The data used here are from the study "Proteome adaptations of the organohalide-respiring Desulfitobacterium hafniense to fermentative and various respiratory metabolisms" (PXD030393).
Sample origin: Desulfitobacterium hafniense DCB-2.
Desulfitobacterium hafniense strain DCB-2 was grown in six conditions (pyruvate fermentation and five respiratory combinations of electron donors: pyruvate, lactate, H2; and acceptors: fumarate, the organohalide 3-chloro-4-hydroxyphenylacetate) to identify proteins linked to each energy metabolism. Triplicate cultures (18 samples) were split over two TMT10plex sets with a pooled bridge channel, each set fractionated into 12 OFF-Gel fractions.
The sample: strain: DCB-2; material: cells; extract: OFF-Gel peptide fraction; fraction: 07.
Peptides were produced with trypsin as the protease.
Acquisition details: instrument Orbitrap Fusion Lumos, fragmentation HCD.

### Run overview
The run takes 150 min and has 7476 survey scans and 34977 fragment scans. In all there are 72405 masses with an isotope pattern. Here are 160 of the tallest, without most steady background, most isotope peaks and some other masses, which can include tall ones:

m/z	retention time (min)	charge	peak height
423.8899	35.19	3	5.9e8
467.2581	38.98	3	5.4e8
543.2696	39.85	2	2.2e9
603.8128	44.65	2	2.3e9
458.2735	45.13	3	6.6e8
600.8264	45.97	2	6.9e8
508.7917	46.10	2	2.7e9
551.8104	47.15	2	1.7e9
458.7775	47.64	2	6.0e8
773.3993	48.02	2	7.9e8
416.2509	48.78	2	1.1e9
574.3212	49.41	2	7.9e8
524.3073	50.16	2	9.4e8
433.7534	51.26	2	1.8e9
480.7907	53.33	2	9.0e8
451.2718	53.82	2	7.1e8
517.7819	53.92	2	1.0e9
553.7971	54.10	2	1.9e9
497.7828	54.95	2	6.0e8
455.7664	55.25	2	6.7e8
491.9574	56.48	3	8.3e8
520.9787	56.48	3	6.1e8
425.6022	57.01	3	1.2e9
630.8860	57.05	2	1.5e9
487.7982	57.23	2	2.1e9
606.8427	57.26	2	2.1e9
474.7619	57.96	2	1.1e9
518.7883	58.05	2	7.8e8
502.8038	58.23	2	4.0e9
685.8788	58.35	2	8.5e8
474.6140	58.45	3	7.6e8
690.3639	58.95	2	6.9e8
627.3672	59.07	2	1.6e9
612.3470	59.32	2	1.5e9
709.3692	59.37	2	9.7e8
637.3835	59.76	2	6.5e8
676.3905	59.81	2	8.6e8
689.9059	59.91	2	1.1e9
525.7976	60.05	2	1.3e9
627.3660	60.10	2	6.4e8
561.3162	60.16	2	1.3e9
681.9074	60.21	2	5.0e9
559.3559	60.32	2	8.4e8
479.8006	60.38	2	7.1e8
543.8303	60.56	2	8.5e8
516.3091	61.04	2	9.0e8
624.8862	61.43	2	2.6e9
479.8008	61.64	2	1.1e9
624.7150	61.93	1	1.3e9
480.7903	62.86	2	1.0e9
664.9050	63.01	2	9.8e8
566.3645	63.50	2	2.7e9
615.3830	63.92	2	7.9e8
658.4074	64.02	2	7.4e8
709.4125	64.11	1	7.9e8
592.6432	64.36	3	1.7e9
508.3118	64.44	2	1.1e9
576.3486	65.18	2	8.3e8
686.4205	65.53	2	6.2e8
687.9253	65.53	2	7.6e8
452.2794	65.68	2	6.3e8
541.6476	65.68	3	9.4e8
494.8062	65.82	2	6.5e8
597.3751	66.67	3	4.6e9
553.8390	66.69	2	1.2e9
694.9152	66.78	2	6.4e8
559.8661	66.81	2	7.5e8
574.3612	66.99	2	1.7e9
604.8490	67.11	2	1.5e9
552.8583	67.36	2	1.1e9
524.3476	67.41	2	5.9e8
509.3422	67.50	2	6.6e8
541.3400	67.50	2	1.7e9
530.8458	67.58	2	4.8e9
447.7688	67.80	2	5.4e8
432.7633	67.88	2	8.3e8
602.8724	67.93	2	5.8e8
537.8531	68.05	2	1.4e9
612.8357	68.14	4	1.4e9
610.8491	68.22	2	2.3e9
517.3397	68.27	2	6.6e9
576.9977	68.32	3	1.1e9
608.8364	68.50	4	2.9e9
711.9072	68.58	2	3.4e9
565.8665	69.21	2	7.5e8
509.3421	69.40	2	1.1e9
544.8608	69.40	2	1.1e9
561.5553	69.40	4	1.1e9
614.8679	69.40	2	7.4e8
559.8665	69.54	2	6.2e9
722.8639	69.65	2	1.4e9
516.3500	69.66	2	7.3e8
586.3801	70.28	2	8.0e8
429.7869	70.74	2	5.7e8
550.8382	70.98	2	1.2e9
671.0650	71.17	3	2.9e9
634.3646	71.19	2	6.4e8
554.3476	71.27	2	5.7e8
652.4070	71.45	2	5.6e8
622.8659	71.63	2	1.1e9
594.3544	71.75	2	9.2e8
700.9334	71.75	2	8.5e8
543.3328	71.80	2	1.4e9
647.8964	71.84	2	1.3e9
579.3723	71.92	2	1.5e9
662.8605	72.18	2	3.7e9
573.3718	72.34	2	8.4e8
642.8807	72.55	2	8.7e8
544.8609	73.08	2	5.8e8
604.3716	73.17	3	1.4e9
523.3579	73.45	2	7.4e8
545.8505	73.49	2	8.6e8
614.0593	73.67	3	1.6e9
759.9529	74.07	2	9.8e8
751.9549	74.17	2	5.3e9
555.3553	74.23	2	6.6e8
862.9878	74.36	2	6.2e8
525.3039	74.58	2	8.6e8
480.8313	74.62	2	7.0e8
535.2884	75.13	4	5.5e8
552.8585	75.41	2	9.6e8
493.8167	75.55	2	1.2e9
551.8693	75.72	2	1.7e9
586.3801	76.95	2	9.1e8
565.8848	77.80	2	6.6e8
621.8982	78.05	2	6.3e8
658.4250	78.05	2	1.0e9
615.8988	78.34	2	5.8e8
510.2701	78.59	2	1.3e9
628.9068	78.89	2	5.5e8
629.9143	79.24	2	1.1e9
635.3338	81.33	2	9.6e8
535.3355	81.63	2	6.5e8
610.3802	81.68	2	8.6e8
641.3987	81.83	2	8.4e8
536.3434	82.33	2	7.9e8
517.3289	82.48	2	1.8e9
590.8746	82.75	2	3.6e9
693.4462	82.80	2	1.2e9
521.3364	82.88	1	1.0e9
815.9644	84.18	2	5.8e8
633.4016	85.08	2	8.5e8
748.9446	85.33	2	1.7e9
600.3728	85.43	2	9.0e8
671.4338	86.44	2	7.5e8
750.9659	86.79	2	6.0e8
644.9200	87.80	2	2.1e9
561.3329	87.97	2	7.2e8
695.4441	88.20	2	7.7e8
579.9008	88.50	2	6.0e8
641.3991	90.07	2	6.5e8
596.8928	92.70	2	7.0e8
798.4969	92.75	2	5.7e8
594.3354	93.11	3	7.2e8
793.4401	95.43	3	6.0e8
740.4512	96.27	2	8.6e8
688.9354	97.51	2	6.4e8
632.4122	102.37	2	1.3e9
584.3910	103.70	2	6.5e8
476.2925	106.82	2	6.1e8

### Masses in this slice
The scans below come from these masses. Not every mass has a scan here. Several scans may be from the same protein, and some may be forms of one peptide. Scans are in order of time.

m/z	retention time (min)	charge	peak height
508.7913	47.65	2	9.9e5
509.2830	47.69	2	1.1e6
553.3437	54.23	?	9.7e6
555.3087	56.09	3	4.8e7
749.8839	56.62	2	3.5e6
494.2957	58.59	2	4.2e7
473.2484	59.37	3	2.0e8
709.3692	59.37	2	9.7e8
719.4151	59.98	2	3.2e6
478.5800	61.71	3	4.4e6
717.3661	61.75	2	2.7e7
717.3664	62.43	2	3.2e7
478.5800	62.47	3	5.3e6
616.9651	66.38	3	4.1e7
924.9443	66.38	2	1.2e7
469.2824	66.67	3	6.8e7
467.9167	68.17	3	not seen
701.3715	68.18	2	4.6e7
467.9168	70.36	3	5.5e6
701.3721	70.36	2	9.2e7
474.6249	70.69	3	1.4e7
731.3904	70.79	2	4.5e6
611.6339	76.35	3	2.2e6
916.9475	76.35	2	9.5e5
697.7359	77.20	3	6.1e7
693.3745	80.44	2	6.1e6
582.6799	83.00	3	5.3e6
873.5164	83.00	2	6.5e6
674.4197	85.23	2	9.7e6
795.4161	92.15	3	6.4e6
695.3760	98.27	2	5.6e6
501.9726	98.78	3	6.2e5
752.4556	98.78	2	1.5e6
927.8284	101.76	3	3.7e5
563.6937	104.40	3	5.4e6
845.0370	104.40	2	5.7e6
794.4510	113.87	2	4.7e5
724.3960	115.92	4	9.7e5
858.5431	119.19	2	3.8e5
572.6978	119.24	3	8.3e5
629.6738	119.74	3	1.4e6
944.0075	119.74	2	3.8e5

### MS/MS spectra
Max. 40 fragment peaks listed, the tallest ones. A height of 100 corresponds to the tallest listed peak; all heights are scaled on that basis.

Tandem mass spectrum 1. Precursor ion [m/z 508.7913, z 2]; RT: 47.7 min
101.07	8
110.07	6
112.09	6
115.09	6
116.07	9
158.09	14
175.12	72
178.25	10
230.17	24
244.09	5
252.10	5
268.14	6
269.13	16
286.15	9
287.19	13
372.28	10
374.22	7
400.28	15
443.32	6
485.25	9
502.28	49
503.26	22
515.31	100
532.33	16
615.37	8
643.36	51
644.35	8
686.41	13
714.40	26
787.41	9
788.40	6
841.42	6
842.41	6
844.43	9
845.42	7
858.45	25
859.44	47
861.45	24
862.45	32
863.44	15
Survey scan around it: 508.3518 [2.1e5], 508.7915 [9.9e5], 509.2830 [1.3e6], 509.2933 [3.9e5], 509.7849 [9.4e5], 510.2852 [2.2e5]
Peak labels: 101.07 [immonium Q], 112.09 [immonium R-NH3], 158.09 [y1-NH3], 175.12 [y1], 230.17 [intact tag], 244.09 [internal-DQ], 286.15 [y2-NH3], 287.19 [b1], 372.28 [a2], 374.22 [y3], 400.28 [b2], 485.25 [y4-NH3], 502.28 [y4], 515.31 [b3], 615.37 [a4], 643.36 [b4], 686.41 [a5], 714.40 [b5]
Possible peptides: {"(tmt)-GLDQAQR": 0.99}
Source protein: Flagellin (Dhaf_4189, B8FTV4)

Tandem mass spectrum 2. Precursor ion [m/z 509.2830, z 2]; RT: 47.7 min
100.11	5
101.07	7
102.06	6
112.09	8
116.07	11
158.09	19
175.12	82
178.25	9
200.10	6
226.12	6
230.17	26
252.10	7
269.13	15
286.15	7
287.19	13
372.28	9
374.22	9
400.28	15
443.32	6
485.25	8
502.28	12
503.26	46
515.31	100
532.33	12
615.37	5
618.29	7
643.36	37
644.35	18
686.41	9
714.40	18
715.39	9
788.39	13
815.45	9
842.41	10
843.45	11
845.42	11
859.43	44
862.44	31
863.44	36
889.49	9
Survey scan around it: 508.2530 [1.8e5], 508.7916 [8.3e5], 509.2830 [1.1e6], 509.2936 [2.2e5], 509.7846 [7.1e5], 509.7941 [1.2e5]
Against scan 1, the neutral mass is about 0.98 Da heavier. Shared peaks include that scan's b1, b2, b3, y1 and y3. Shifted by that mass: scan 1's b4 to 644.35, b5 to 715.39, y4 to 503.26.
Peak labels: 101.07 [immonium Q], 112.09 [immonium R-NH3], 158.09 [y1-NH3], 175.12 [y1], 200.10 [internal-AQ], 230.17 [intact tag], 286.15 [y2-NH3], 287.19 [b1], 372.28 [a2], 374.22 [y3], 400.28 [b2], 485.25 [y4-H2O], 503.26 [y4], 515.31 [b3], 618.29 [y5], 644.35 [b4], 715.39 [b5], 815.45 [a6], 843.45 [b6]
Possible peptides: {"(tmt)-GLDQ(deam)AQR": 0.95}
Source protein: Flagellin (Dhaf_4189, B8FTV4)

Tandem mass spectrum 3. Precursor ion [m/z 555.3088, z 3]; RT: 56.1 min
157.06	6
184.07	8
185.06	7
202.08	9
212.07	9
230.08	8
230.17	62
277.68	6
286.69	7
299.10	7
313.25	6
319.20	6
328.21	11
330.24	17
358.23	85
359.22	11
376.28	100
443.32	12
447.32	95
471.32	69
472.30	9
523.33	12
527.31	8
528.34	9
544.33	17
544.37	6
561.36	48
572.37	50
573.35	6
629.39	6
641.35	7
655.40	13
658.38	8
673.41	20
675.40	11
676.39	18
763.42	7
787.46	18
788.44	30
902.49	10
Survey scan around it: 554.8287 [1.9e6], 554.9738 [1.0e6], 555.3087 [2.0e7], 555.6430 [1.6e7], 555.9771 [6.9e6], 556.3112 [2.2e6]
Peak labels: 184.07 [internal-NS-H2O], 202.08 [internal-NS], 230.08 [internal-N(deam)N], 230.17 [intact tag], 330.24 [a1], 358.23 [b1], 376.28 [y1], 443.32 [a2], 447.32 [y2], 471.32 [b2], 544.33 [y3-NH3], 544.37 [a3], 561.36 [y3], 572.37 [b3], 655.40 [b4-H2O], 658.38 [y4-H2O], 673.41 [b4], 676.39 [y4], 763.42 [y5], 787.46 [b5]
Possible peptides: {"(tmt)-QLTTNNSN(deam)NAK(tmt)": 0.75, "(tmt)-QLTTN(deam)NSNNAK(tmt)": 0.10, "(tmt)-QLTTNN(deam)SNNAK(tmt)": 0.10}
The doubt is over which residue is modified.
Source protein: Flagellin (Dhaf_4189, B8FTV4)

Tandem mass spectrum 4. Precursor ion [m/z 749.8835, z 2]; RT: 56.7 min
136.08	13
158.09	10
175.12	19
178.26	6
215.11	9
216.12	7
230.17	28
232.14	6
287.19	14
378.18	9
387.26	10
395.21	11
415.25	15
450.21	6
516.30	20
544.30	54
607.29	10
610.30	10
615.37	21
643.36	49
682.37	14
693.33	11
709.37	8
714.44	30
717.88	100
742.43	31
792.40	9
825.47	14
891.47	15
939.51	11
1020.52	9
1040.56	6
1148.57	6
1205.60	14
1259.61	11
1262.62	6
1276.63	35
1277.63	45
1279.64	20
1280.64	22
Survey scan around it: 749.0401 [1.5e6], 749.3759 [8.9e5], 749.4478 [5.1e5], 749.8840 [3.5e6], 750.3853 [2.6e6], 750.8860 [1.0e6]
Peak labels: 136.08 [immonium Y], 158.09 [y1-NH3], 175.12 [y1], 215.11 [y2-NH3], 230.17 [intact tag], 232.14 [y2], 287.19 [b1], 378.18 [y3-NH3], 387.26 [a2], 395.21 [y3], 415.25 [b2], 516.30 [a3], 544.30 [b3], 610.30 [y5], 615.37 [a4], 643.36 [b4], 693.33 [y6-CH4SO], 714.44 [a5], 717.88 [precursor-CH4SO^2], 742.43 [b5], 792.40 [y7-CH4SO], 825.47 [b6-CH4SO], 891.47 [y8-CH4SO], 939.51 [b7-CH4SO], 1020.52 [y9-CH4SO], 1040.56 [b8-CH4SO], 1148.57 [y10-CH4SO]
Possible peptides: {"(tmt)-GQEVVM(ox)NTYGR": 0.99}
Source protein: Acetylornithine aminotransferase (argD, B8FWV0)

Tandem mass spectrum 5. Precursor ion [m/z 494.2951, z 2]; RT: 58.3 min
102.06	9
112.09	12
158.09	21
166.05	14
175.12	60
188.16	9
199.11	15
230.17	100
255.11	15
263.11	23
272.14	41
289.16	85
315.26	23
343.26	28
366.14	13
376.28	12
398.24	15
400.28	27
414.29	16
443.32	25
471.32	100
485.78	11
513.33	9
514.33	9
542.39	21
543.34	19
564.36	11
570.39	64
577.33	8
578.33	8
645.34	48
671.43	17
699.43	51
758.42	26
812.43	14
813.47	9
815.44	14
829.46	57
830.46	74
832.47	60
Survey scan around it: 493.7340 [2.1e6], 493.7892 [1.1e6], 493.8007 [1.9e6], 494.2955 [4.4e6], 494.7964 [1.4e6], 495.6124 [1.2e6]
Peak labels: 112.09 [immonium R-NH3], 158.09 [y1-NH3], 175.12 [y1], 230.17 [intact tag], 272.14 [y2-NH3], 289.16 [y2], 315.26 [a1], 343.26 [b1], 400.28 [b2], 443.32 [a3], 471.32 [b3], 485.78 [precursor-NH3^2], 542.39 [a4], 570.39 [b4], 645.34 [y6], 671.43 [a5], 699.43 [b5], 813.47 [b6]
Possible peptides: {"(tmt)-LGAVQ(deam)NR": 0.99}
Source protein: Flagellin (Dhaf_4189, B8FTV4)

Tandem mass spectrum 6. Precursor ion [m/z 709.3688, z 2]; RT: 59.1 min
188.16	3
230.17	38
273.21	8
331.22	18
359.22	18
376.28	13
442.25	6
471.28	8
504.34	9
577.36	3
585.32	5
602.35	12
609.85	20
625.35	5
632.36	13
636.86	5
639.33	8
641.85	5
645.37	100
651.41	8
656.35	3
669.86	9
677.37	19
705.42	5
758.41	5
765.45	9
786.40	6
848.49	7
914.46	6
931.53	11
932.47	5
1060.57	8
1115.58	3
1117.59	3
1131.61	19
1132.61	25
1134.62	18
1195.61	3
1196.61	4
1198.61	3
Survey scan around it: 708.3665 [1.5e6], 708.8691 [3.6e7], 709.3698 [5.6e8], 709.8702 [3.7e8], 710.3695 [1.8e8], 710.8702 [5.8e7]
Peak labels: 230.17 [intact tag], 331.22 [a1], 359.22 [b1], 376.28 [y1], 442.25 [b2-CH4SO], 504.34 [y2], 651.41 [y3], 677.37 [precursor-CH4SO^2], 765.45 [y4], 848.49 [y5-CH4SO]
Possible peptides: {"(tmt)-EM(ox)M(ox)NFQK(tmt)": 0.99}
Source protein: Flagellin (Dhaf_4189, B8FTV4)

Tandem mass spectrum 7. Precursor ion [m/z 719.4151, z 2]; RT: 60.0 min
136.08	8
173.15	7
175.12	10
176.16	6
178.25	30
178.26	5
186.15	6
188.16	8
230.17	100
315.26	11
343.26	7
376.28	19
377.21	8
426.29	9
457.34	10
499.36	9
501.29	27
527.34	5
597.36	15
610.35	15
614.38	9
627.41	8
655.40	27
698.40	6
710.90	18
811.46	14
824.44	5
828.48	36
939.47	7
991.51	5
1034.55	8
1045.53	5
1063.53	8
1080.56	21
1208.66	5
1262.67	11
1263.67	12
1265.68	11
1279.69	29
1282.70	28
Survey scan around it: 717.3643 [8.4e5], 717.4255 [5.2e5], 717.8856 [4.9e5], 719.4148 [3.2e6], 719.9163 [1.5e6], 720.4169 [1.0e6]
Peak labels: 230.17 [intact tag], 315.26 [a1], 343.26 [b1], 376.28 [y1], 499.36 [b2], 597.36 [b3-NH3], 610.35 [y3], 614.38 [b3], 710.90 [precursor-NH3^2], 811.46 [b5-NH3], 824.44 [y5], 828.48 [b5], 939.47 [y6], 991.51 [b6], 1045.53 [b7-NH3]
Possible peptides: {"(tmt)-IRDVDM(diox)AK(tmt)": 0.90}
Source protein: Flagellin (Dhaf_4189, B8FTV4)

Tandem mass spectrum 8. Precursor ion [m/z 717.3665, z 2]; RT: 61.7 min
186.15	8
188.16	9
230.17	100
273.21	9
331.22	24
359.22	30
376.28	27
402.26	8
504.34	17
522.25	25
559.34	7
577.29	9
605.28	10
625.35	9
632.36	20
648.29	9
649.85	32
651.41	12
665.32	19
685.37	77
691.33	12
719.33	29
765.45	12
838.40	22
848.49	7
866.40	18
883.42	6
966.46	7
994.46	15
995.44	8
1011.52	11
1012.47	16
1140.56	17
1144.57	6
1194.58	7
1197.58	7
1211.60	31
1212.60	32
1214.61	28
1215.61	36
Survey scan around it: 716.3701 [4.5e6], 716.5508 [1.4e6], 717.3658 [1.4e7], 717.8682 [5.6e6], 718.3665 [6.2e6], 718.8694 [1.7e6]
Against scan 6, the neutral mass is about 16.00 Da heavier. Shared peaks include scan 6's b1, y1, y2, y3 and y4.
Peak labels: 230.17 [intact tag], 331.22 [a1], 359.22 [b1], 376.28 [y1], 504.34 [y2], 522.25 [b2], 605.28 [b3-CH4SO], 651.41 [y3], 685.37 [precursor-CH4SO^2], 719.33 [b4-CH4SO], 765.45 [y4], 848.49 [y5-CH4SO], 866.40 [b5-CH4SO], 994.46 [b6-CH4SO], 1011.52 [y6-CH4SO]
Possible peptides: {"(tmt)-EM(diox)M(ox)NFQK(tmt)": 0.90}
Source protein: Flagellin (Dhaf_4189, B8FTV4)

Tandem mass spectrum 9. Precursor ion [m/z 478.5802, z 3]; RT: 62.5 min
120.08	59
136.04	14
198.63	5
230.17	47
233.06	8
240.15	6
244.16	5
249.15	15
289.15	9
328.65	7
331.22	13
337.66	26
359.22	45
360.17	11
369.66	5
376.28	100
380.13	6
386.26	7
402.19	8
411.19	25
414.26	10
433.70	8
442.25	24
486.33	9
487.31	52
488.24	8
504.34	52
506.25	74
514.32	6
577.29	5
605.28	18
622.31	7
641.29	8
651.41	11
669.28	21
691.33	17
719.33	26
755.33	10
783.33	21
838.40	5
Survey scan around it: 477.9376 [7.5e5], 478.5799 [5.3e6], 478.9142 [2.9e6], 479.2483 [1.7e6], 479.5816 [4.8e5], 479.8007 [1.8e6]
Same neutral mass as scan 8, at another charge. A modification may sit on another residue here, which would move the fragments between the two sites. The peaks in common include scan 8's b1, y1, y2 and y3.
Peak labels: 120.08 [immonium F], 230.17 [intact tag], 244.16 [y2-NH3^2], 331.22 [a1], 359.22 [b1], 376.28 [y1], 442.25 [b2-CH4SO], 486.33 [y2-H2O], 487.31 [y2-NH3], 488.24 [b2-H2O], 504.34 [y2], 506.25 [b2], 605.28 [b3-CH4SO], 641.29 [a3], 651.41 [y3], 669.28 [b3], 719.33 [b4-CH4SO], 755.33 [a4], 783.33 [b4]
Possible peptides: {"(tmt)-EM(ox)M(diox)NFQK(tmt)": 0.90}
Source protein: Flagellin (Dhaf_4189, B8FTV4)

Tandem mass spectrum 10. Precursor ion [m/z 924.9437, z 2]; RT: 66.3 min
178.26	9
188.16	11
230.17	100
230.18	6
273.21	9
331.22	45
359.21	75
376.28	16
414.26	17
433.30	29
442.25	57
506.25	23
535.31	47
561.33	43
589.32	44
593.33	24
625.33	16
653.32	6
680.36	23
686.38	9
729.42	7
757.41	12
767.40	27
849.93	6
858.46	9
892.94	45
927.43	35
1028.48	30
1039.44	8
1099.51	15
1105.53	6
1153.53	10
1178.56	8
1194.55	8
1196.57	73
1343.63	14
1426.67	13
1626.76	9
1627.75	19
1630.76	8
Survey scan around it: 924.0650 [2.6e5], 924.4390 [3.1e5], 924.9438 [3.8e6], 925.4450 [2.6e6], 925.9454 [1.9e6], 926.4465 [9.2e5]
Peak labels: 230.17 [intact tag], 331.22 [a1], 359.21 [b1], 376.28 [y1], 433.30 [y2], 442.25 [b2-CH4SO], 506.25 [b2], 589.32 [b3-CH4SO], 593.33 [y3], 625.33 [a3], 653.32 [b3], 680.36 [y4], 686.38 [b4-CH4SO], 757.41 [b5-CH4SO], 767.40 [y5], 858.46 [b6-CH4SO], 892.94 [precursor-CH4SO^2], 927.43 [y6], 1028.48 [y7], 1099.51 [y8], 1178.56 [y9-H2O], 1196.57 [y9], 1343.63 [y10], 1426.67 [y11-CH4SO]
Possible peptides: {"(tmt)-EM(ox)FPATC(cam)SSC(cam)GK(tmt)": 0.99}
Source protein: Uncharacterized protein (Dhaf_1141, B8FZX6)

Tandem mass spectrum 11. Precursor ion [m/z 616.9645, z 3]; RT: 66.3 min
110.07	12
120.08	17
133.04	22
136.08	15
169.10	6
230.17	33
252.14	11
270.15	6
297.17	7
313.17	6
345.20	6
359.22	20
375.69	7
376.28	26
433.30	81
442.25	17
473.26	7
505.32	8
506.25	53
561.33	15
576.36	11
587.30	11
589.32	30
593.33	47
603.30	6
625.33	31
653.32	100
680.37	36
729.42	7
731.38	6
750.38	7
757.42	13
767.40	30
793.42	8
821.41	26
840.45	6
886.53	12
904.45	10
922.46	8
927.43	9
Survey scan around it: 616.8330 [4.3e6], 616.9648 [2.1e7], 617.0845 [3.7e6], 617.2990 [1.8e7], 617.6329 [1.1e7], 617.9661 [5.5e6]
Same neutral mass as scan 10, at another charge and at about the same time. Shared peaks include scan 10's b2, b3, y1, y2, y3, y4, y5 and y6.
Peak labels: 120.08 [immonium F], 133.04 [immonium C(cam)], 169.10 [internal-PA], 230.17 [intact tag], 252.14 [internal-PAT-H2O], 270.15 [internal-PAT], 297.17 [y3^2], 359.22 [b1], 375.69 [y5-NH3^2], 376.28 [y1], 433.30 [y2], 442.25 [b2-CH4SO], 506.25 [b2], 589.32 [b3-CH4SO], 593.33 [y3], 625.33 [a3], 653.32 [b3], 680.37 [y4], 750.38 [b4], 757.42 [b5-CH4SO], 767.40 [y5], 793.42 [a5], 821.41 [b5], 904.45 [b6-H2O], 922.46 [b6], 927.43 [y6]
Possible peptides: {"(tmt)-EM(ox)FPATC(cam)SSC(cam)GK(tmt)": 0.99}
Source protein: Uncharacterized protein (Dhaf_1141, B8FZX6)

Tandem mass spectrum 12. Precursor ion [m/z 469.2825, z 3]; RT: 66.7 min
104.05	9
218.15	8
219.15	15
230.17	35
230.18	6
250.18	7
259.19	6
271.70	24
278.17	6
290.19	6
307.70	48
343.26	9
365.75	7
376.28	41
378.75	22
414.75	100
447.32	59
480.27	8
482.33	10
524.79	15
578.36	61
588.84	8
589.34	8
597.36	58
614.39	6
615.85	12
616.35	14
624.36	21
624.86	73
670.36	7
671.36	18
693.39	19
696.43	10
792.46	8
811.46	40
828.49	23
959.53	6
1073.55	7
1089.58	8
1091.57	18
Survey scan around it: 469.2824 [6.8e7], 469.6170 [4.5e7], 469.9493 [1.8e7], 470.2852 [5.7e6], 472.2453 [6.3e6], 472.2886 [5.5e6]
Against scan 7, this peptide measures about 31.99 Da lighter. Recurring here: that scan's b1, b3, b5 and y1. Moved by the same mass: that scan's b6 to 959.53, y3 to 578.36, y5 to 792.46.
Peak labels: 104.05 [immonium M], 230.17 [intact tag], 250.18 [b2^2], 307.70 [b3^2], 343.26 [b1], 376.28 [y1], 414.75 [b5^2], 447.32 [y2], 480.27 [b6^2], 482.33 [b2-NH3], 578.36 [y3], 597.36 [b3-NH3], 614.39 [b3], 693.39 [y4], 696.43 [b4-NH3], 792.46 [y5], 811.46 [b5-NH3], 828.49 [b5], 959.53 [b6]
Possible peptides: {"(tmt)-IRDVDMAK(tmt)": 0.99}
Source protein: Flagellin (Dhaf_4189, B8FTV4)

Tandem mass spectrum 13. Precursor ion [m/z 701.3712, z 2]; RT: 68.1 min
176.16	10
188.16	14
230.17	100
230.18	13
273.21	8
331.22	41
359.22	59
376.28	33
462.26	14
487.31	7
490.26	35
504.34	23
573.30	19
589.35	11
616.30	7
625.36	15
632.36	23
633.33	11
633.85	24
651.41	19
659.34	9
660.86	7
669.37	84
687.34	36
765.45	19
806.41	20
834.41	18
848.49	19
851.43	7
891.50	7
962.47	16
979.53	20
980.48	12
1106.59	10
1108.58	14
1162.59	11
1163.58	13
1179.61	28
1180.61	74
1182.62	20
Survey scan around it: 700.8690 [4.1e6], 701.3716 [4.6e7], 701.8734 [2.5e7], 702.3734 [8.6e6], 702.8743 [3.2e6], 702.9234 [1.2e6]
Relative to scan 6, the neutral mass is about 16.00 Da lighter. The peaks in common include that scan's b1, y1, y2, y3 and y4.
Peak labels: 230.17 [intact tag], 331.22 [a1], 359.22 [b1], 376.28 [y1], 462.26 [a2], 487.31 [y2-NH3], 490.26 [b2], 504.34 [y2], 573.30 [b3-CH4SO], 651.41 [y3], 669.37 [precursor-CH4SO^2], 687.34 [b4-CH4SO], 765.45 [y4], 834.41 [b5-CH4SO], 848.49 [y5-CH4SO], 962.47 [b6-CH4SO], 979.53 [y6-CH4SO]
Possible peptides: {"(tmt)-EMM(ox)NFQK(tmt)": 0.99}
Source protein: Flagellin (Dhaf_4189, B8FTV4)

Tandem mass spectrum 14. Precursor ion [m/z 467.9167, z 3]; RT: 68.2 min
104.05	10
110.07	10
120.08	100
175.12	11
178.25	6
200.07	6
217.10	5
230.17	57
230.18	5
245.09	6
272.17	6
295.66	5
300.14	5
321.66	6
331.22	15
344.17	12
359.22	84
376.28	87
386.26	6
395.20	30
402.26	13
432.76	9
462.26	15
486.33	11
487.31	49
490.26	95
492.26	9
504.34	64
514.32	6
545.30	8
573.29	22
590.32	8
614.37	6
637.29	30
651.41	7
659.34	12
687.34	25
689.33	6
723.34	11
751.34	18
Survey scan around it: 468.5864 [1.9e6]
The same neutral mass as scan 13, at another charge and at about the same time. Shared peaks include scan 13's b1, b2, y1, y2 and y3.
Peak labels: 104.05 [immonium M], 120.08 [immonium F], 230.17 [intact tag], 331.22 [a1], 359.22 [b1], 376.28 [y1], 462.26 [a2], 486.33 [y2-H2O], 487.31 [y2-NH3], 490.26 [b2], 504.34 [y2], 573.29 [b3-CH4SO], 637.29 [b3], 651.41 [y3], 687.34 [b4-CH4SO], 723.34 [a4], 751.34 [b4]
Possible peptides: {"(tmt)-EMM(ox)NFQK(tmt)": 0.98}
Source protein: Flagellin (Dhaf_4189, B8FTV4)

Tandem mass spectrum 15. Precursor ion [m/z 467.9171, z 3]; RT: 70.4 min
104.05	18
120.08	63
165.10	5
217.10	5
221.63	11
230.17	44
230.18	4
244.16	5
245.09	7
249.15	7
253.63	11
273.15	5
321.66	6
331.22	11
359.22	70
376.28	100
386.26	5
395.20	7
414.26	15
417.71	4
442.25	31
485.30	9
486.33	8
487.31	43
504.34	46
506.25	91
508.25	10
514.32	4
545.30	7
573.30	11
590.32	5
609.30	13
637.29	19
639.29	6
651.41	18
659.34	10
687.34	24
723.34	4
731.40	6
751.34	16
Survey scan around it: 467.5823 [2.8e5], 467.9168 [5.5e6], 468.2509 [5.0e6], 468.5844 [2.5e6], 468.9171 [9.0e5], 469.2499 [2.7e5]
Same precursor as scan 14, but 2 min later. A modification may sit on another residue here, which would move the fragments between the two sites. Recurring here: that scan's b1, b3, b4, y1, y2 and y3.
Peak labels: 104.05 [immonium M], 120.08 [immonium F], 230.17 [intact tag], 244.16 [y2-NH3^2], 331.22 [a1], 359.22 [b1], 376.28 [y1], 442.25 [b2-CH4SO], 486.33 [y2-H2O], 487.31 [y2-NH3], 504.34 [y2], 506.25 [b2], 573.30 [b3-CH4SO], 609.30 [a3], 637.29 [b3], 651.41 [y3], 687.34 [b4-CH4SO], 723.34 [a4], 751.34 [b4]
Possible peptides: {"(tmt)-EM(ox)MNFQK(tmt)": 0.99}
Source protein: Flagellin (Dhaf_4189, B8FTV4)

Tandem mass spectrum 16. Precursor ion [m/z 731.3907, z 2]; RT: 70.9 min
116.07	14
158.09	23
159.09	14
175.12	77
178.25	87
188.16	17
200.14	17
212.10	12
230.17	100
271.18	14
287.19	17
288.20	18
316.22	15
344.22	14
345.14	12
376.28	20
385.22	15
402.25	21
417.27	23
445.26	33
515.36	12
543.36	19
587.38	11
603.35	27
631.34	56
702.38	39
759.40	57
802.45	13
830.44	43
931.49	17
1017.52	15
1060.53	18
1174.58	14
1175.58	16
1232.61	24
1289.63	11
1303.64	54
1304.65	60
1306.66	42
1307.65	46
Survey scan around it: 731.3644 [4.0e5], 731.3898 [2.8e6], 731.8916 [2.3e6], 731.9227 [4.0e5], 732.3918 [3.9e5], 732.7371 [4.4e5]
Peak labels: 158.09 [y1-NH3], 159.09 [immonium W], 175.12 [y1], 230.17 [intact tag], 271.18 [y2-NH3], 287.19 [b1], 288.20 [y2], 316.22 [a2], 344.22 [b2], 345.14 [internal-TEN], 385.22 [y3-NH3], 402.25 [y3], 417.27 [a3], 445.26 [b3], 603.35 [a4], 631.34 [b4], 702.38 [b5], 759.40 [b6], 802.45 [a7], 830.44 [b7], 931.49 [b8], 1017.52 [y9], 1060.53 [b9], 1174.58 [b10], 1175.58 [y11]
Possible peptides: {"(tmt)-GGTWAGATENLR": 0.99}
Source protein: Smf/DprA SLOG domain-containing protein (Dhaf_0674, B8FVV3)

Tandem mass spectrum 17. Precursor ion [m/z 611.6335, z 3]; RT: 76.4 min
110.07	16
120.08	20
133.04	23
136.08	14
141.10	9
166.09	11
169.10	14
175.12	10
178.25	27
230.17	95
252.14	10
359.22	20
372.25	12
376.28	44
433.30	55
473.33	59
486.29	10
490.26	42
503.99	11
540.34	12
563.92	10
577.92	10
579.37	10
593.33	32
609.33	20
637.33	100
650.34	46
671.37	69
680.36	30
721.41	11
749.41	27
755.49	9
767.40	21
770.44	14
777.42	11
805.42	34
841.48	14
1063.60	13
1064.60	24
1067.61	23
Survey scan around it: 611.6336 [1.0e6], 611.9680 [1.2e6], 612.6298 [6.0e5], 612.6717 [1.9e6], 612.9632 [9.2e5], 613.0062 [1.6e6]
Against scan 11, the neutral mass is about 15.99 Da lighter. Recurring here: scan 11's b1, y1, y2, y3, y4 and y5. Moved by the same mass: scan 11's b2 to 490.26, b3 to 637.33, b5 to 805.42.
Peak labels: 120.08 [immonium F], 133.04 [immonium C(cam)], 141.10 [internal-PA-CO], 169.10 [internal-PA], 230.17 [intact tag], 359.22 [b1], 376.28 [y1], 433.30 [y2], 490.26 [b2], 593.33 [y3], 609.33 [a3], 637.33 [b3], 680.36 [y4], 767.40 [y5], 777.42 [a5], 805.42 [b5]
Possible peptides: {"(tmt)-EMFPATC(cam)SSC(cam)GK(tmt)": 0.99}
Source protein: Uncharacterized protein (Dhaf_1141, B8FZX6)

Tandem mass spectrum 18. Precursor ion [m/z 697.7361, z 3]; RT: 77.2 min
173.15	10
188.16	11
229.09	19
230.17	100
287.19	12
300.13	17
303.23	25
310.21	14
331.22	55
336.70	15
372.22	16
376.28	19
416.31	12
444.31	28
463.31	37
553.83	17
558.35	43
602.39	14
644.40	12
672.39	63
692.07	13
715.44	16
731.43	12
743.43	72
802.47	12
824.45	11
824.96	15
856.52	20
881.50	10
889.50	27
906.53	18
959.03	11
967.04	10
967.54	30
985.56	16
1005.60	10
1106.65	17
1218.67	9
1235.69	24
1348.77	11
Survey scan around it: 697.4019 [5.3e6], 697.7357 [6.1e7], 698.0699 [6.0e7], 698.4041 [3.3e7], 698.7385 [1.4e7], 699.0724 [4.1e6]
Peak labels: 229.09 [internal-NN], 230.17 [intact tag], 300.13 [internal-NNA], 303.23 [a1], 310.21 [y3^2], 331.22 [b1], 376.28 [y1], 416.31 [a2], 444.31 [b2], 463.31 [y2], 553.83 [y8^2], 558.35 [b3], 602.39 [y3-NH3], 644.40 [a4], 672.39 [b4], 692.07 [precursor-NH3^3], 715.44 [a5], 731.43 [y4-NH3], 743.43 [b5], 802.47 [y5-NH3], 824.45 [y13^2], 824.96 [y13^2+i], 856.52 [b6], 889.50 [y6-NH3], 906.53 [y6], 967.54 [b7-H2O], 985.56 [b7], 1005.60 [y7], 1106.65 [y8], 1218.67 [y9-NH3], 1235.69 [y9], 1348.77 [y10]
Possible peptides: {"(tmt)-TINNAIETVSAERSK(tmt)": 0.99}
Source protein: Flagellin (Dhaf_4189, B8FTV4)

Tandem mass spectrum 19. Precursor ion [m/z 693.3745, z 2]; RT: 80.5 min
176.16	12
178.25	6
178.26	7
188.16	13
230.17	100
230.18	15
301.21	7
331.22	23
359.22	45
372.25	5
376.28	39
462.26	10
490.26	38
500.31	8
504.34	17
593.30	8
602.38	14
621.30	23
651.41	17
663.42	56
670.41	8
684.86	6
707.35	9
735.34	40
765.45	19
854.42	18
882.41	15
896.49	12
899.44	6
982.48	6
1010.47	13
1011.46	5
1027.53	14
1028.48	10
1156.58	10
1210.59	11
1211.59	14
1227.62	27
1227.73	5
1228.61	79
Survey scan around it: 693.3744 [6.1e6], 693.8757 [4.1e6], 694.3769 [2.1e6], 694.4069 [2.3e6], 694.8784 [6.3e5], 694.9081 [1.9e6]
Against scan 13, the neutral mass is about 15.99 Da lighter. Recurring here: scan 13's b1, b2, y1, y2, y3 and y4.
Peak labels: 230.17 [intact tag], 331.22 [a1], 359.22 [b1], 376.28 [y1], 462.26 [a2], 490.26 [b2], 504.34 [y2], 593.30 [a3], 621.30 [b3], 651.41 [y3], 684.86 [precursor-NH3^2], 707.35 [a4], 735.34 [b4], 765.45 [y4], 854.42 [a5], 882.41 [b5], 896.49 [y5], 982.48 [a6], 1010.47 [b6], 1027.53 [y6]
Possible peptides: {"(tmt)-EMMNFQK(tmt)": 0.99}
Source protein: Flagellin (Dhaf_4189, B8FTV4)

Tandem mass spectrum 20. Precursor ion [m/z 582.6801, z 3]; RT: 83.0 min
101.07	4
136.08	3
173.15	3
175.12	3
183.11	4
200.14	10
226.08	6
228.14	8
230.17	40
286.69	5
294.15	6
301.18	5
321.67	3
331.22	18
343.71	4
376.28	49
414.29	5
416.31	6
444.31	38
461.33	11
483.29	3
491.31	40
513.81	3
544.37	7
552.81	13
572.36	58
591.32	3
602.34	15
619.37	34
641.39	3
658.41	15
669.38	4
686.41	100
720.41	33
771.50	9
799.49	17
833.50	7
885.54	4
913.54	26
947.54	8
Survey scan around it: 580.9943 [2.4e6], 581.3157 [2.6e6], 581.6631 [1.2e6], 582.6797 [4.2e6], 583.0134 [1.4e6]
Peak labels: 101.07 [immonium Q], 200.14 [internal-NI-CO], 228.14 [internal-NI], 230.17 [intact tag], 301.18 [y3-H2O^2], 331.22 [b1], 376.28 [y1], 416.31 [a2], 444.31 [b2], 491.31 [y2], 544.37 [a3], 572.36 [b3], 602.34 [y3-NH3], 619.37 [y3], 658.41 [a4], 669.38 [b4-NH3], 686.41 [b4], 720.41 [y4], 771.50 [a5], 799.49 [b5], 833.50 [y5], 885.54 [a6], 913.54 [b6], 947.54 [y6]
Possible peptides: {"(tmt)-TLQNINLTQDK(tmt)": 0.99}
Source protein: DUF1232 domain-containing protein (Dhaf_0867, B8FX44)

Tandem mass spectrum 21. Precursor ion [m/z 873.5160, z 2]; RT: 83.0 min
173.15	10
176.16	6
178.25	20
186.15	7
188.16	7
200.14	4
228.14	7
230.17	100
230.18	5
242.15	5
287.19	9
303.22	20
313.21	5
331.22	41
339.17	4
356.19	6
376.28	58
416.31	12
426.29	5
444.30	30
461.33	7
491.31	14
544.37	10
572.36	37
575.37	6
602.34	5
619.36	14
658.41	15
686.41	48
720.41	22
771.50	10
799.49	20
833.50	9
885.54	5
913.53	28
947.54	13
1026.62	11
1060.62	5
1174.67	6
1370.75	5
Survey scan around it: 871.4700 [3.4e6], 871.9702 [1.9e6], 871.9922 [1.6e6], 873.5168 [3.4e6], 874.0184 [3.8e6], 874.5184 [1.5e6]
Same neutral mass as scan 20, at another charge and at about the same time. The peaks in common include scan 20's b5, b6, y1, y2, y3, y4, y5 and y6.
Peak labels: 200.14 [internal-NI-CO], 228.14 [internal-NI], 230.17 [intact tag], 242.15 [internal-LQ], 303.22 [a1], 331.22 [b1], 356.19 [internal-LQN], 376.28 [y1], 416.31 [a2], 426.29 [b2-H2O], 444.30 [b2], 491.31 [y2], 544.37 [a3], 572.36 [b3], 602.34 [y3-NH3], 619.36 [y3], 658.41 [a4], 686.41 [b4], 720.41 [y4], 771.50 [a5], 799.49 [b5], 833.50 [y5], 885.54 [a6], 913.53 [b6], 947.54 [y6], 1026.62 [b7], 1060.62 [y7], 1174.67 [y8], 1370.75 [b10]
Possible peptides: {"(tmt)-TLQNINLTQDK(tmt)": 0.99}
Source protein: DUF1232 domain-containing protein (Dhaf_0867, B8FX44)

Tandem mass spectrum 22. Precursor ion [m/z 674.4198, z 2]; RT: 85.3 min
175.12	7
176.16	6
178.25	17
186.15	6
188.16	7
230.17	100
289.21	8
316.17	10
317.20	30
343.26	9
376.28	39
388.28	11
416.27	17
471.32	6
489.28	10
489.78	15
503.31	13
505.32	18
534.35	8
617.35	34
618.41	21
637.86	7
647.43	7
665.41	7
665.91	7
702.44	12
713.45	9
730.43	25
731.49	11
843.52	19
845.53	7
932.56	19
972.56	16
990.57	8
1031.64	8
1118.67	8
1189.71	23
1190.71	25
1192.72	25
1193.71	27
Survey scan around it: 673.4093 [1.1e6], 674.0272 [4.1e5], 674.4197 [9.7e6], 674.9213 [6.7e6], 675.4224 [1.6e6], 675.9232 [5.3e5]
Peak labels: 230.17 [intact tag], 289.21 [a1], 317.20 [b1], 376.28 [y1], 388.28 [a2], 416.27 [b2], 503.31 [b3], 505.32 [y2], 617.35 [b4], 618.41 [y3], 665.41 [precursor-H2O^2], 665.91 [precursor-NH3^2], 702.44 [a5], 730.43 [b5], 731.49 [y4], 843.52 [b6], 845.53 [y5], 932.56 [y6], 972.56 [b7], 1031.64 [y7]
Possible peptides: {"(tmt)-SVSNLLEK(tmt)": 0.99}
Source protein: Smf/DprA SLOG domain-containing protein (Dhaf_0674, B8FVV3)

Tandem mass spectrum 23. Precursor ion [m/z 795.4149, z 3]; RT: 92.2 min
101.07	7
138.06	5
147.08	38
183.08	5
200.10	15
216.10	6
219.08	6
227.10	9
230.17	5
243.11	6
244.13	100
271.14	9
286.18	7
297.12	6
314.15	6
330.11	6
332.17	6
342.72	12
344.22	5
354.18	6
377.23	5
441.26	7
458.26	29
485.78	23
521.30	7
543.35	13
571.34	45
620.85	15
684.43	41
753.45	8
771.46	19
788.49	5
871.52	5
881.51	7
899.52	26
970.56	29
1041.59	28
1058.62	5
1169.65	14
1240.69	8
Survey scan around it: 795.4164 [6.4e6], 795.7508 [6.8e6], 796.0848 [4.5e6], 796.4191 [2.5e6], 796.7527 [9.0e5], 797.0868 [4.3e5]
Peak labels: 101.07 [immonium Q], 147.08 [y1], 200.10 [internal-QA], 216.10 [internal-SQ], 219.08 [internal-AM(ox)], 227.10 [y2-NH3], 230.17 [intact tag], 243.11 [internal-NQ], 244.13 [y2], 271.14 [internal-QAA], 314.15 [internal-QAN], 332.17 [internal-AM(ox)L], 344.22 [b1], 354.18 [y3-H2O], 458.26 [b2], 543.35 [a3], 571.34 [b3], 684.43 [b4], 753.45 [b5-H2O], 771.46 [b5], 871.52 [a6], 881.51 [b6-H2O], 899.52 [b6], 970.56 [b7], 1041.59 [b8], 1169.65 [b9], 1240.69 [b10]
Possible peptides: {"(tmt)-NNILSQAAQAM(ox)LAQANQQPQ": 0.99}
Source protein: Flagellin (Dhaf_4189, B8FTV4)

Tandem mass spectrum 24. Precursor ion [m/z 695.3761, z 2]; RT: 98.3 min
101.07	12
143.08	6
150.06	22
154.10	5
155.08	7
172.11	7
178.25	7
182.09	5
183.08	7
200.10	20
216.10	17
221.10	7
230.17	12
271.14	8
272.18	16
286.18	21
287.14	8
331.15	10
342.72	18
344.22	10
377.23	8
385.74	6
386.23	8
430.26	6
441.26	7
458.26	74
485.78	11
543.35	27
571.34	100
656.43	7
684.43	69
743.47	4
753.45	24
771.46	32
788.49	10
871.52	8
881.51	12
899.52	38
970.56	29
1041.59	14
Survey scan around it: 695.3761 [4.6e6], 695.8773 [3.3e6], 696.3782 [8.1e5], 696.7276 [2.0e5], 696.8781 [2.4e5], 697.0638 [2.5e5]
Against scan 23, the neutral mass is about 994.49 Da lighter. Recurring here: that scan's b1, b2, b3, b4, b5, b6, b7 and b8.
Peak labels: 101.07 [immonium Q], 143.08 [internal-AA], 150.06 [y1], 172.11 [internal-QA-CO], 200.10 [internal-QA], 216.10 [internal-SQ], 221.10 [y2], 230.17 [intact tag], 271.14 [internal-QAA], 287.14 [internal-SQA], 331.15 [y3-H2O], 344.22 [b1], 430.26 [a2], 458.26 [b2], 543.35 [a3], 571.34 [b3], 656.43 [a4], 684.43 [b4], 743.47 [a5], 753.45 [b5-H2O], 771.46 [b5], 871.52 [a6], 881.51 [b6-H2O], 899.52 [b6], 970.56 [b7], 1041.59 [b8]
Possible peptides: {"(tmt)-NNILSQAAQAM": 0.99}
Source protein: Flagellin (Dhaf_4189, B8FTV4)

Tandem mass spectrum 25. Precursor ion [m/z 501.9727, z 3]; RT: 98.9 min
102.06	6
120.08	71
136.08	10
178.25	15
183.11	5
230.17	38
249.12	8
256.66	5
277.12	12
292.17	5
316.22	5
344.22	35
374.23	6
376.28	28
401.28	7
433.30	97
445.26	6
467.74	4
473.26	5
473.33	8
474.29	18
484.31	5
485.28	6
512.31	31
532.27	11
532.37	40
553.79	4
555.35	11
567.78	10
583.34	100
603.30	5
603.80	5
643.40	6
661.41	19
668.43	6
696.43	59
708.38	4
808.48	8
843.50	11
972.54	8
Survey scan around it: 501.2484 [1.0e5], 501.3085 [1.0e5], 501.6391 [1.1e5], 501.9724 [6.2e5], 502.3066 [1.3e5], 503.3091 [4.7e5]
Peak labels: 102.06 [immonium E], 120.08 [immonium F], 230.17 [intact tag], 249.12 [internal-FE-CO], 277.12 [internal-FE], 316.22 [a1], 344.22 [b1], 376.28 [y1], 433.30 [y2], 484.31 [a3], 512.31 [b3], 532.37 [y3], 555.35 [a4], 583.34 [b4], 643.40 [y4-H2O], 661.41 [y4], 668.43 [a5], 696.43 [b5], 808.48 [y5], 843.50 [b6], 972.54 [b7]
Possible peptides: {"(tmt)-NPAALFEVGK(tmt)": 0.99}
Source protein: Smf/DprA SLOG domain-containing protein (Dhaf_0674, B8FVV3)

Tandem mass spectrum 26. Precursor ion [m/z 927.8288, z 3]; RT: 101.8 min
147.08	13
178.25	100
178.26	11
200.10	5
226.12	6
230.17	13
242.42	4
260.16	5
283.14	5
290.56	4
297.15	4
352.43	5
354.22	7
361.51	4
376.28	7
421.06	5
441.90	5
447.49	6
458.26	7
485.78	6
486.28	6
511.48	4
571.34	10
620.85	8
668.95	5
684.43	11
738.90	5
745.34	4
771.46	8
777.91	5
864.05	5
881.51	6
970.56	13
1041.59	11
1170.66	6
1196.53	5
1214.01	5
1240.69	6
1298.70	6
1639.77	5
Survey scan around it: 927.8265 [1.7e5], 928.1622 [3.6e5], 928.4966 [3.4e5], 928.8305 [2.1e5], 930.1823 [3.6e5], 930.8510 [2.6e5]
Compared with scan 23, this peptide measures about 397.24 Da heavier. Shared peaks include that scan's b2, b3, b4, b5, b7, b8, b10 and y1.
Peak labels: 147.08 [y1], 230.17 [intact tag], 260.16 [y2], 283.14 [internal-PQG], 458.26 [b2], 571.34 [b3], 684.43 [b4], 771.46 [b5], 881.51 [b6-H2O], 970.56 [b7], 1041.59 [b8], 1240.69 [b10]
Possible peptides: {"(tmt)-NNILSQAAQAM(ox)LAQANQQPQGVLQ": 0.80, "(tmt)-NNILSQAAQAMLAQANQQP(ox)QGVLQ": 0.10}
The doubt is over which residue is modified.
Source protein: Flagellin (Dhaf_4189, B8FTV4)

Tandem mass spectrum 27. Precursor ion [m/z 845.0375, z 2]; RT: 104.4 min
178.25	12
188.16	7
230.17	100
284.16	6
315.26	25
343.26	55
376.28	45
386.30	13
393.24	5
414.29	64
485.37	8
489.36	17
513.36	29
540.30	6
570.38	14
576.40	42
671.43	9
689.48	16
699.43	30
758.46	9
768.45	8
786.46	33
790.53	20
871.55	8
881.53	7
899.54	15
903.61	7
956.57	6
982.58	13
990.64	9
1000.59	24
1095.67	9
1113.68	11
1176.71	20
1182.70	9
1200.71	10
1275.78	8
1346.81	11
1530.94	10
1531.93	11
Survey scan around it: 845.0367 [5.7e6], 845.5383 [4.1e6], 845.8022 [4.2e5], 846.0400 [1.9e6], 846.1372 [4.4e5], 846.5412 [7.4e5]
Peak labels: 230.17 [intact tag], 315.26 [a1], 343.26 [b1], 376.28 [y1], 386.30 [a2], 414.29 [b2], 485.37 [a3], 489.36 [y2], 513.36 [b3], 570.38 [b4], 576.40 [y3], 671.43 [a5], 689.48 [y4], 699.43 [b5], 758.46 [a6], 768.45 [b6-H2O], 786.46 [b6], 790.53 [y5], 871.55 [a7], 881.53 [b7-H2O], 899.54 [b7], 903.61 [y6], 982.58 [b8-H2O], 990.64 [y7], 1000.59 [b8], 1095.67 [b9-H2O], 1113.68 [b9], 1176.71 [y9], 1182.70 [b10-H2O], 1200.71 [b10], 1275.78 [y10], 1346.81 [y11]
Possible peptides: {"(tmt)-LAVGESITISIK(tmt)": 0.99}
Source protein: Flagellin (Dhaf_4189, B8FTV4)

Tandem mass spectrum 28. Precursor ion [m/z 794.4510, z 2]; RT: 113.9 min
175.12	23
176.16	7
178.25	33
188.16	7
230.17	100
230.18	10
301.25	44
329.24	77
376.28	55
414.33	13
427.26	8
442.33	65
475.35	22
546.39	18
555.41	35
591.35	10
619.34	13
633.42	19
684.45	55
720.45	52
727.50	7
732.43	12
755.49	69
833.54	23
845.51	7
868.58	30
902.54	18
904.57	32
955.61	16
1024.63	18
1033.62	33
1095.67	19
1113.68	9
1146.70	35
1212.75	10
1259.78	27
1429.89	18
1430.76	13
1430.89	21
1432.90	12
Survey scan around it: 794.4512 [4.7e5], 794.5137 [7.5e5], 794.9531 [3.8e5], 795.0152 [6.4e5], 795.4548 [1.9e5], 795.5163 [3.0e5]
Peak labels: 175.12 [y1], 230.17 [intact tag], 591.35 [a4], 619.34 [b4], 732.43 [b5], 845.51 [b6], 902.54 [b7]
Possible peptides: {"(tmt)-GQGFILGWPLDR": 0.90}
Source protein: Acetylornithine aminotransferase (argD, B8FWV0)
Probable second peptide in the scan: (tmt)-VIIEAISSAVK(tmt)/2 at m/z 794.51, with 376.28 [y1], 442.33 [b2], 475.35 [y2], 546.39 [y3], 555.41 [b3], 633.42 [y4], 684.45 [b4], 720.45 [y5], 755.49 [b5], 833.54 [y6], 868.58 [b6], 904.57 [y7], 955.61 [b7], 1033.62 [y8], 1113.68 [b9], 1146.70 [y9], 1212.75 [b10], 1259.78 [y10]

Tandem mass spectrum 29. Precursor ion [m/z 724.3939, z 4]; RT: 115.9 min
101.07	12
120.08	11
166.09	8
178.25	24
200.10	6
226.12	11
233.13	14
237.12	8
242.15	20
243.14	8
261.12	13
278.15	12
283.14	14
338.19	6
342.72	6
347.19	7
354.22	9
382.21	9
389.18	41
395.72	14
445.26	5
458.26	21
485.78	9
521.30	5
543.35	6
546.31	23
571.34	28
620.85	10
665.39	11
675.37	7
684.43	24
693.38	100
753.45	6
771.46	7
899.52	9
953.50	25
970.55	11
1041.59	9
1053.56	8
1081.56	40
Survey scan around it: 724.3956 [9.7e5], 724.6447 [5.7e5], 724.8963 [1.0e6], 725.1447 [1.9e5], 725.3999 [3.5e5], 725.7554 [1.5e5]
Relative to scan 23, this peptide measures about 510.32 Da heavier. Shared peaks include scan 23's b2, b3, b4, b5, b6, b7 and b8.
Peak labels: 101.07 [immonium Q], 242.15 [y2-H2O], 243.14 [y2-NH3], 283.14 [internal-PQG], 382.21 [internal-PQGV], 458.26 [b2], 543.35 [a3], 571.34 [b3], 684.43 [b4], 753.45 [b5-H2O], 771.46 [b5], 899.52 [b6], 970.55 [b7], 1041.59 [b8]
Possible peptides: {"(tmt)-NNILSQAAQAM(ox)LAQANQQPQGVLQL": 0.80, "(tmt)-NNILSQAAQAMLAQANQQP(ox)QGVLQL": 0.10}
The doubt is over which residue is modified.
Source protein: Flagellin (Dhaf_4189, B8FTV4)

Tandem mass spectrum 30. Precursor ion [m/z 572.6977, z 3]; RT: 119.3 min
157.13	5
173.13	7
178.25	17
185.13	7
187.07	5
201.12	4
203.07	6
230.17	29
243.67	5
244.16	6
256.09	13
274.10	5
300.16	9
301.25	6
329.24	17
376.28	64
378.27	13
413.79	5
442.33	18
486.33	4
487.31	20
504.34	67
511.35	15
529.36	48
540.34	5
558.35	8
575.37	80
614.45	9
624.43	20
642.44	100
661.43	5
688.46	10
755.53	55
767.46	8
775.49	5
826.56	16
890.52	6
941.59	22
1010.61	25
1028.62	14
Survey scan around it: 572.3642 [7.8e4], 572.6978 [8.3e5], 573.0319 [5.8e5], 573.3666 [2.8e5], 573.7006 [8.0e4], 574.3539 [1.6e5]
Peak labels: 157.13 [internal-LA-CO], 173.13 [internal-IS-CO], 185.13 [internal-LA], 187.07 [internal-AD], 201.12 [internal-IS], 203.07 [internal-DS], 230.17 [intact tag], 244.16 [y2-NH3^2], 256.09 [internal-ADS-H2O], 274.10 [internal-ADS], 300.16 [internal-LAD], 301.25 [a1], 329.24 [b1], 376.28 [y1], 442.33 [b2], 486.33 [y2-H2O], 487.31 [y2-NH3], 504.34 [y2], 511.35 [b3-H2O], 529.36 [b3], 558.35 [y3-NH3], 575.37 [y3], 614.45 [a4], 624.43 [b4-H2O], 642.44 [b4], 688.46 [y4], 755.53 [b5], 775.49 [y5], 826.56 [b6], 890.52 [y6], 941.59 [b7], 1010.61 [b8-H2O], 1028.62 [b8]
Possible peptides: {"(tmt)-VISILADSLAQK(tmt)": 0.99}
Source protein: Smf/DprA SLOG domain-containing protein (Dhaf_0674, B8FVV3)

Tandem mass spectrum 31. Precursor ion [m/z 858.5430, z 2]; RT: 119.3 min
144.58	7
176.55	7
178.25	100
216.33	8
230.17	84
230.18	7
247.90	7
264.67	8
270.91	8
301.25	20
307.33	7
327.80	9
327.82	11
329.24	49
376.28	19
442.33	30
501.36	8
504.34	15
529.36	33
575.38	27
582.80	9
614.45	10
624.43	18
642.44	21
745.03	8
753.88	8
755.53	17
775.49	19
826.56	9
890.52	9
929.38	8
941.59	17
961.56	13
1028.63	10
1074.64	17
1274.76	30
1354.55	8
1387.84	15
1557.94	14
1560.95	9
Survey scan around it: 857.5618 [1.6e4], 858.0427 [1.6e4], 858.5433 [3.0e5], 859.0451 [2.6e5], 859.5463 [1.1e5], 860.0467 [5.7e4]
The same neutral mass as scan 30, in a different charge state and at about the same time. Recurring here: that scan's b6, b7, b8, y1, y2, y3, y5 and y6.
Peak labels: 230.17 [intact tag], 301.25 [a1], 329.24 [b1], 376.28 [y1], 442.33 [b2], 501.36 [a3], 504.34 [y2], 529.36 [b3], 575.38 [y3], 614.45 [a4], 624.43 [b4-H2O], 642.44 [b4], 755.53 [b5], 775.49 [y5], 826.56 [b6], 890.52 [y6], 941.59 [b7], 961.56 [y7], 1028.63 [b8], 1074.64 [y8], 1274.76 [y10], 1387.84 [y11]
Possible peptides: {"(tmt)-VISILADSLAQK(tmt)": 0.99}
Source protein: Smf/DprA SLOG domain-containing protein (Dhaf_0674, B8FVV3)

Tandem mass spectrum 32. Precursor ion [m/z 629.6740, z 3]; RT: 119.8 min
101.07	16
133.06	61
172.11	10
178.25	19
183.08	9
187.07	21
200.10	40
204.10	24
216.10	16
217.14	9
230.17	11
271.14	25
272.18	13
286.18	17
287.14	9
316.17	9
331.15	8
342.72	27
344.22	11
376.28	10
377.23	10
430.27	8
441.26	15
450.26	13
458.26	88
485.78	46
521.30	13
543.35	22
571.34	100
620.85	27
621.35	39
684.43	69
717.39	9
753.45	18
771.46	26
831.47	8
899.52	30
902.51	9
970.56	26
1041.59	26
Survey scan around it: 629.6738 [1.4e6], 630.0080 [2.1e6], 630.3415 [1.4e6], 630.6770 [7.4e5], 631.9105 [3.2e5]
Relative to scan 24, this peptide measures about 497.26 Da heavier. Shared peaks include scan 24's b1, b2, b3, b4, b5, b6, b7 and b8.
Peak labels: 101.07 [immonium Q], 133.06 [y1], 172.11 [internal-QA-CO], 187.07 [y2-NH3], 200.10 [internal-QA], 204.10 [y2], 216.10 [internal-SQ], 230.17 [intact tag], 271.14 [internal-QAA], 287.14 [internal-SQA], 316.17 [internal-AML], 331.15 [internal-QAM], 344.22 [b1], 430.27 [a2], 458.26 [b2], 543.35 [a3], 571.34 [b3], 684.43 [b4], 753.45 [b5-H2O], 771.46 [b5], 899.52 [b6], 970.56 [b7], 1041.59 [b8]
Possible peptides: {"(tmt)-NNILSQAAQAMLAQAN": 0.99}
Source protein: Flagellin (Dhaf_4189, B8FTV4)

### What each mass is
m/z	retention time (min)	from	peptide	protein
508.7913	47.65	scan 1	(tmt)-GLDQAQR	Flagellin (B8FTV4)
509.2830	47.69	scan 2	(tmt)-GLDQ(deam)AQR	Flagellin (B8FTV4)
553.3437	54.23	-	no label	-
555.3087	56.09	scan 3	(tmt)-QLTTNNSN(deam)NAK(tmt) (site uncertain)	Flagellin (B8FTV4)
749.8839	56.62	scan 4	(tmt)-GQEVVM(ox)NTYGR	argD
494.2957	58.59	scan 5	(tmt)-LGAVQ(deam)NR	Flagellin (B8FTV4)
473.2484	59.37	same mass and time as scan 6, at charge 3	(tmt)-EM(ox)M(ox)NFQK(tmt)	Flagellin (B8FTV4)
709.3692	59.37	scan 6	(tmt)-EM(ox)M(ox)NFQK(tmt)	Flagellin (B8FTV4)
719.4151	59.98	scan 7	(tmt)-IRDVDM(diox)AK(tmt)	Flagellin (B8FTV4)
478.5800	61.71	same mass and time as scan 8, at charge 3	(tmt)-EM(diox)M(ox)NFQK(tmt)	Flagellin (B8FTV4)
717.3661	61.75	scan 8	(tmt)-EM(diox)M(ox)NFQK(tmt)	Flagellin (B8FTV4)
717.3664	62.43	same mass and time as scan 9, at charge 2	(tmt)-EM(ox)M(diox)NFQK(tmt)	Flagellin (B8FTV4)
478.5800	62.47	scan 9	(tmt)-EM(ox)M(diox)NFQK(tmt)	Flagellin (B8FTV4)
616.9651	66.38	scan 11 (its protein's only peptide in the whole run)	(tmt)-EM(ox)FPATC(cam)SSC(cam)GK(tmt)	Uncharacterized protein (B8FZX6) (rests on one peptide)
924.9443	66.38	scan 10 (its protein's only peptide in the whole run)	(tmt)-EM(ox)FPATC(cam)SSC(cam)GK(tmt)	Uncharacterized protein (B8FZX6) (rests on one peptide)
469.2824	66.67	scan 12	(tmt)-IRDVDMAK(tmt)	Flagellin (B8FTV4)
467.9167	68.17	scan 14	(tmt)-EMM(ox)NFQK(tmt)	Flagellin (B8FTV4)
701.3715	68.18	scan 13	(tmt)-EMM(ox)NFQK(tmt)	Flagellin (B8FTV4)
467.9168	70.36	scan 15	(tmt)-EM(ox)MNFQK(tmt)	Flagellin (B8FTV4)
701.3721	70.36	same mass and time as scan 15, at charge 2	(tmt)-EM(ox)MNFQK(tmt)	Flagellin (B8FTV4)
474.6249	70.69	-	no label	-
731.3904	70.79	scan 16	(tmt)-GGTWAGATENLR	Smf/DprA SLOG domain-containing protein (B8FVV3)
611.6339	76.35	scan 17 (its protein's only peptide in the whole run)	(tmt)-EMFPATC(cam)SSC(cam)GK(tmt)	Uncharacterized protein (B8FZX6) (rests on one peptide)
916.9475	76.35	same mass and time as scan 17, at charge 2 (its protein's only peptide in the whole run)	(tmt)-EMFPATC(cam)SSC(cam)GK(tmt)	Uncharacterized protein (B8FZX6) (rests on one peptide)
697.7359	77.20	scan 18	(tmt)-TINNAIETVSAERSK(tmt)	Flagellin (B8FTV4)
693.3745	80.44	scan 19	(tmt)-EMMNFQK(tmt)	Flagellin (B8FTV4)
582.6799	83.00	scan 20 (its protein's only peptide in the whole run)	(tmt)-TLQNINLTQDK(tmt)	DUF1232 domain-containing protein (B8FX44) (rests on one peptide)
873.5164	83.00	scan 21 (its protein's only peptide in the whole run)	(tmt)-TLQNINLTQDK(tmt)	DUF1232 domain-containing protein (B8FX44) (rests on one peptide)
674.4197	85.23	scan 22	(tmt)-SVSNLLEK(tmt)	Smf/DprA SLOG domain-containing protein (B8FVV3)
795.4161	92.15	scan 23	(tmt)-NNILSQAAQAM(ox)LAQANQQPQ	Flagellin (B8FTV4)
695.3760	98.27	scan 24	(tmt)-NNILSQAAQAM	Flagellin (B8FTV4)
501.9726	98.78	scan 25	(tmt)-NPAALFEVGK(tmt)	Smf/DprA SLOG domain-containing protein (B8FVV3)
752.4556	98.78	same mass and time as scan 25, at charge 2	(tmt)-NPAALFEVGK(tmt)	Smf/DprA SLOG domain-containing protein (B8FVV3)
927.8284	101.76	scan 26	(tmt)-NNILSQAAQAM(ox)LAQANQQPQGVLQ (site uncertain)	Flagellin (B8FTV4)
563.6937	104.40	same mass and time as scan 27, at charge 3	(tmt)-LAVGESITISIK(tmt)	Flagellin (B8FTV4)
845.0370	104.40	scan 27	(tmt)-LAVGESITISIK(tmt)	Flagellin (B8FTV4)
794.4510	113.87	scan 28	(tmt)-GQGFILGWPLDR	argD
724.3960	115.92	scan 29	(tmt)-NNILSQAAQAM(ox)LAQANQQPQGVLQL (site uncertain)	Flagellin (B8FTV4)
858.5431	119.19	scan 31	(tmt)-VISILADSLAQK(tmt)	Smf/DprA SLOG domain-containing protein (B8FVV3)
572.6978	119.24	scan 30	(tmt)-VISILADSLAQK(tmt)	Smf/DprA SLOG domain-containing protein (B8FVV3)
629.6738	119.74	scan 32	(tmt)-NNILSQAAQAMLAQAN	Flagellin (B8FTV4)
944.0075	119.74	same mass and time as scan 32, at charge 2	(tmt)-NNILSQAAQAMLAQAN	Flagellin (B8FTV4)

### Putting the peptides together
- Scans 1, 2, 3, 5, 6, 7, 8, 9, 12, 13, 14, 15, 18, 19, 23, 24, 26, 27, 29 and 32: 12 peptides of Flagellin (Dhaf_4189, B8FTV4). These scans cover residues 15-25, 58-64, 229-240, 301-322 and 344-383 of its 385 residues.
- Scans 4 and 28: 2 peptides of Acetylornithine aminotransferase (argD, B8FWV0). These scans cover residues 12-22 and 336-347 of its 399 residues.
- Scans 16, 22, 25, 30 and 31: 4 peptides of Smf/DprA SLOG domain-containing protein (Dhaf_0674, B8FVV3). These scans cover residues 50-59, 191-202, 258-269 and 328-335 of its 413 residues.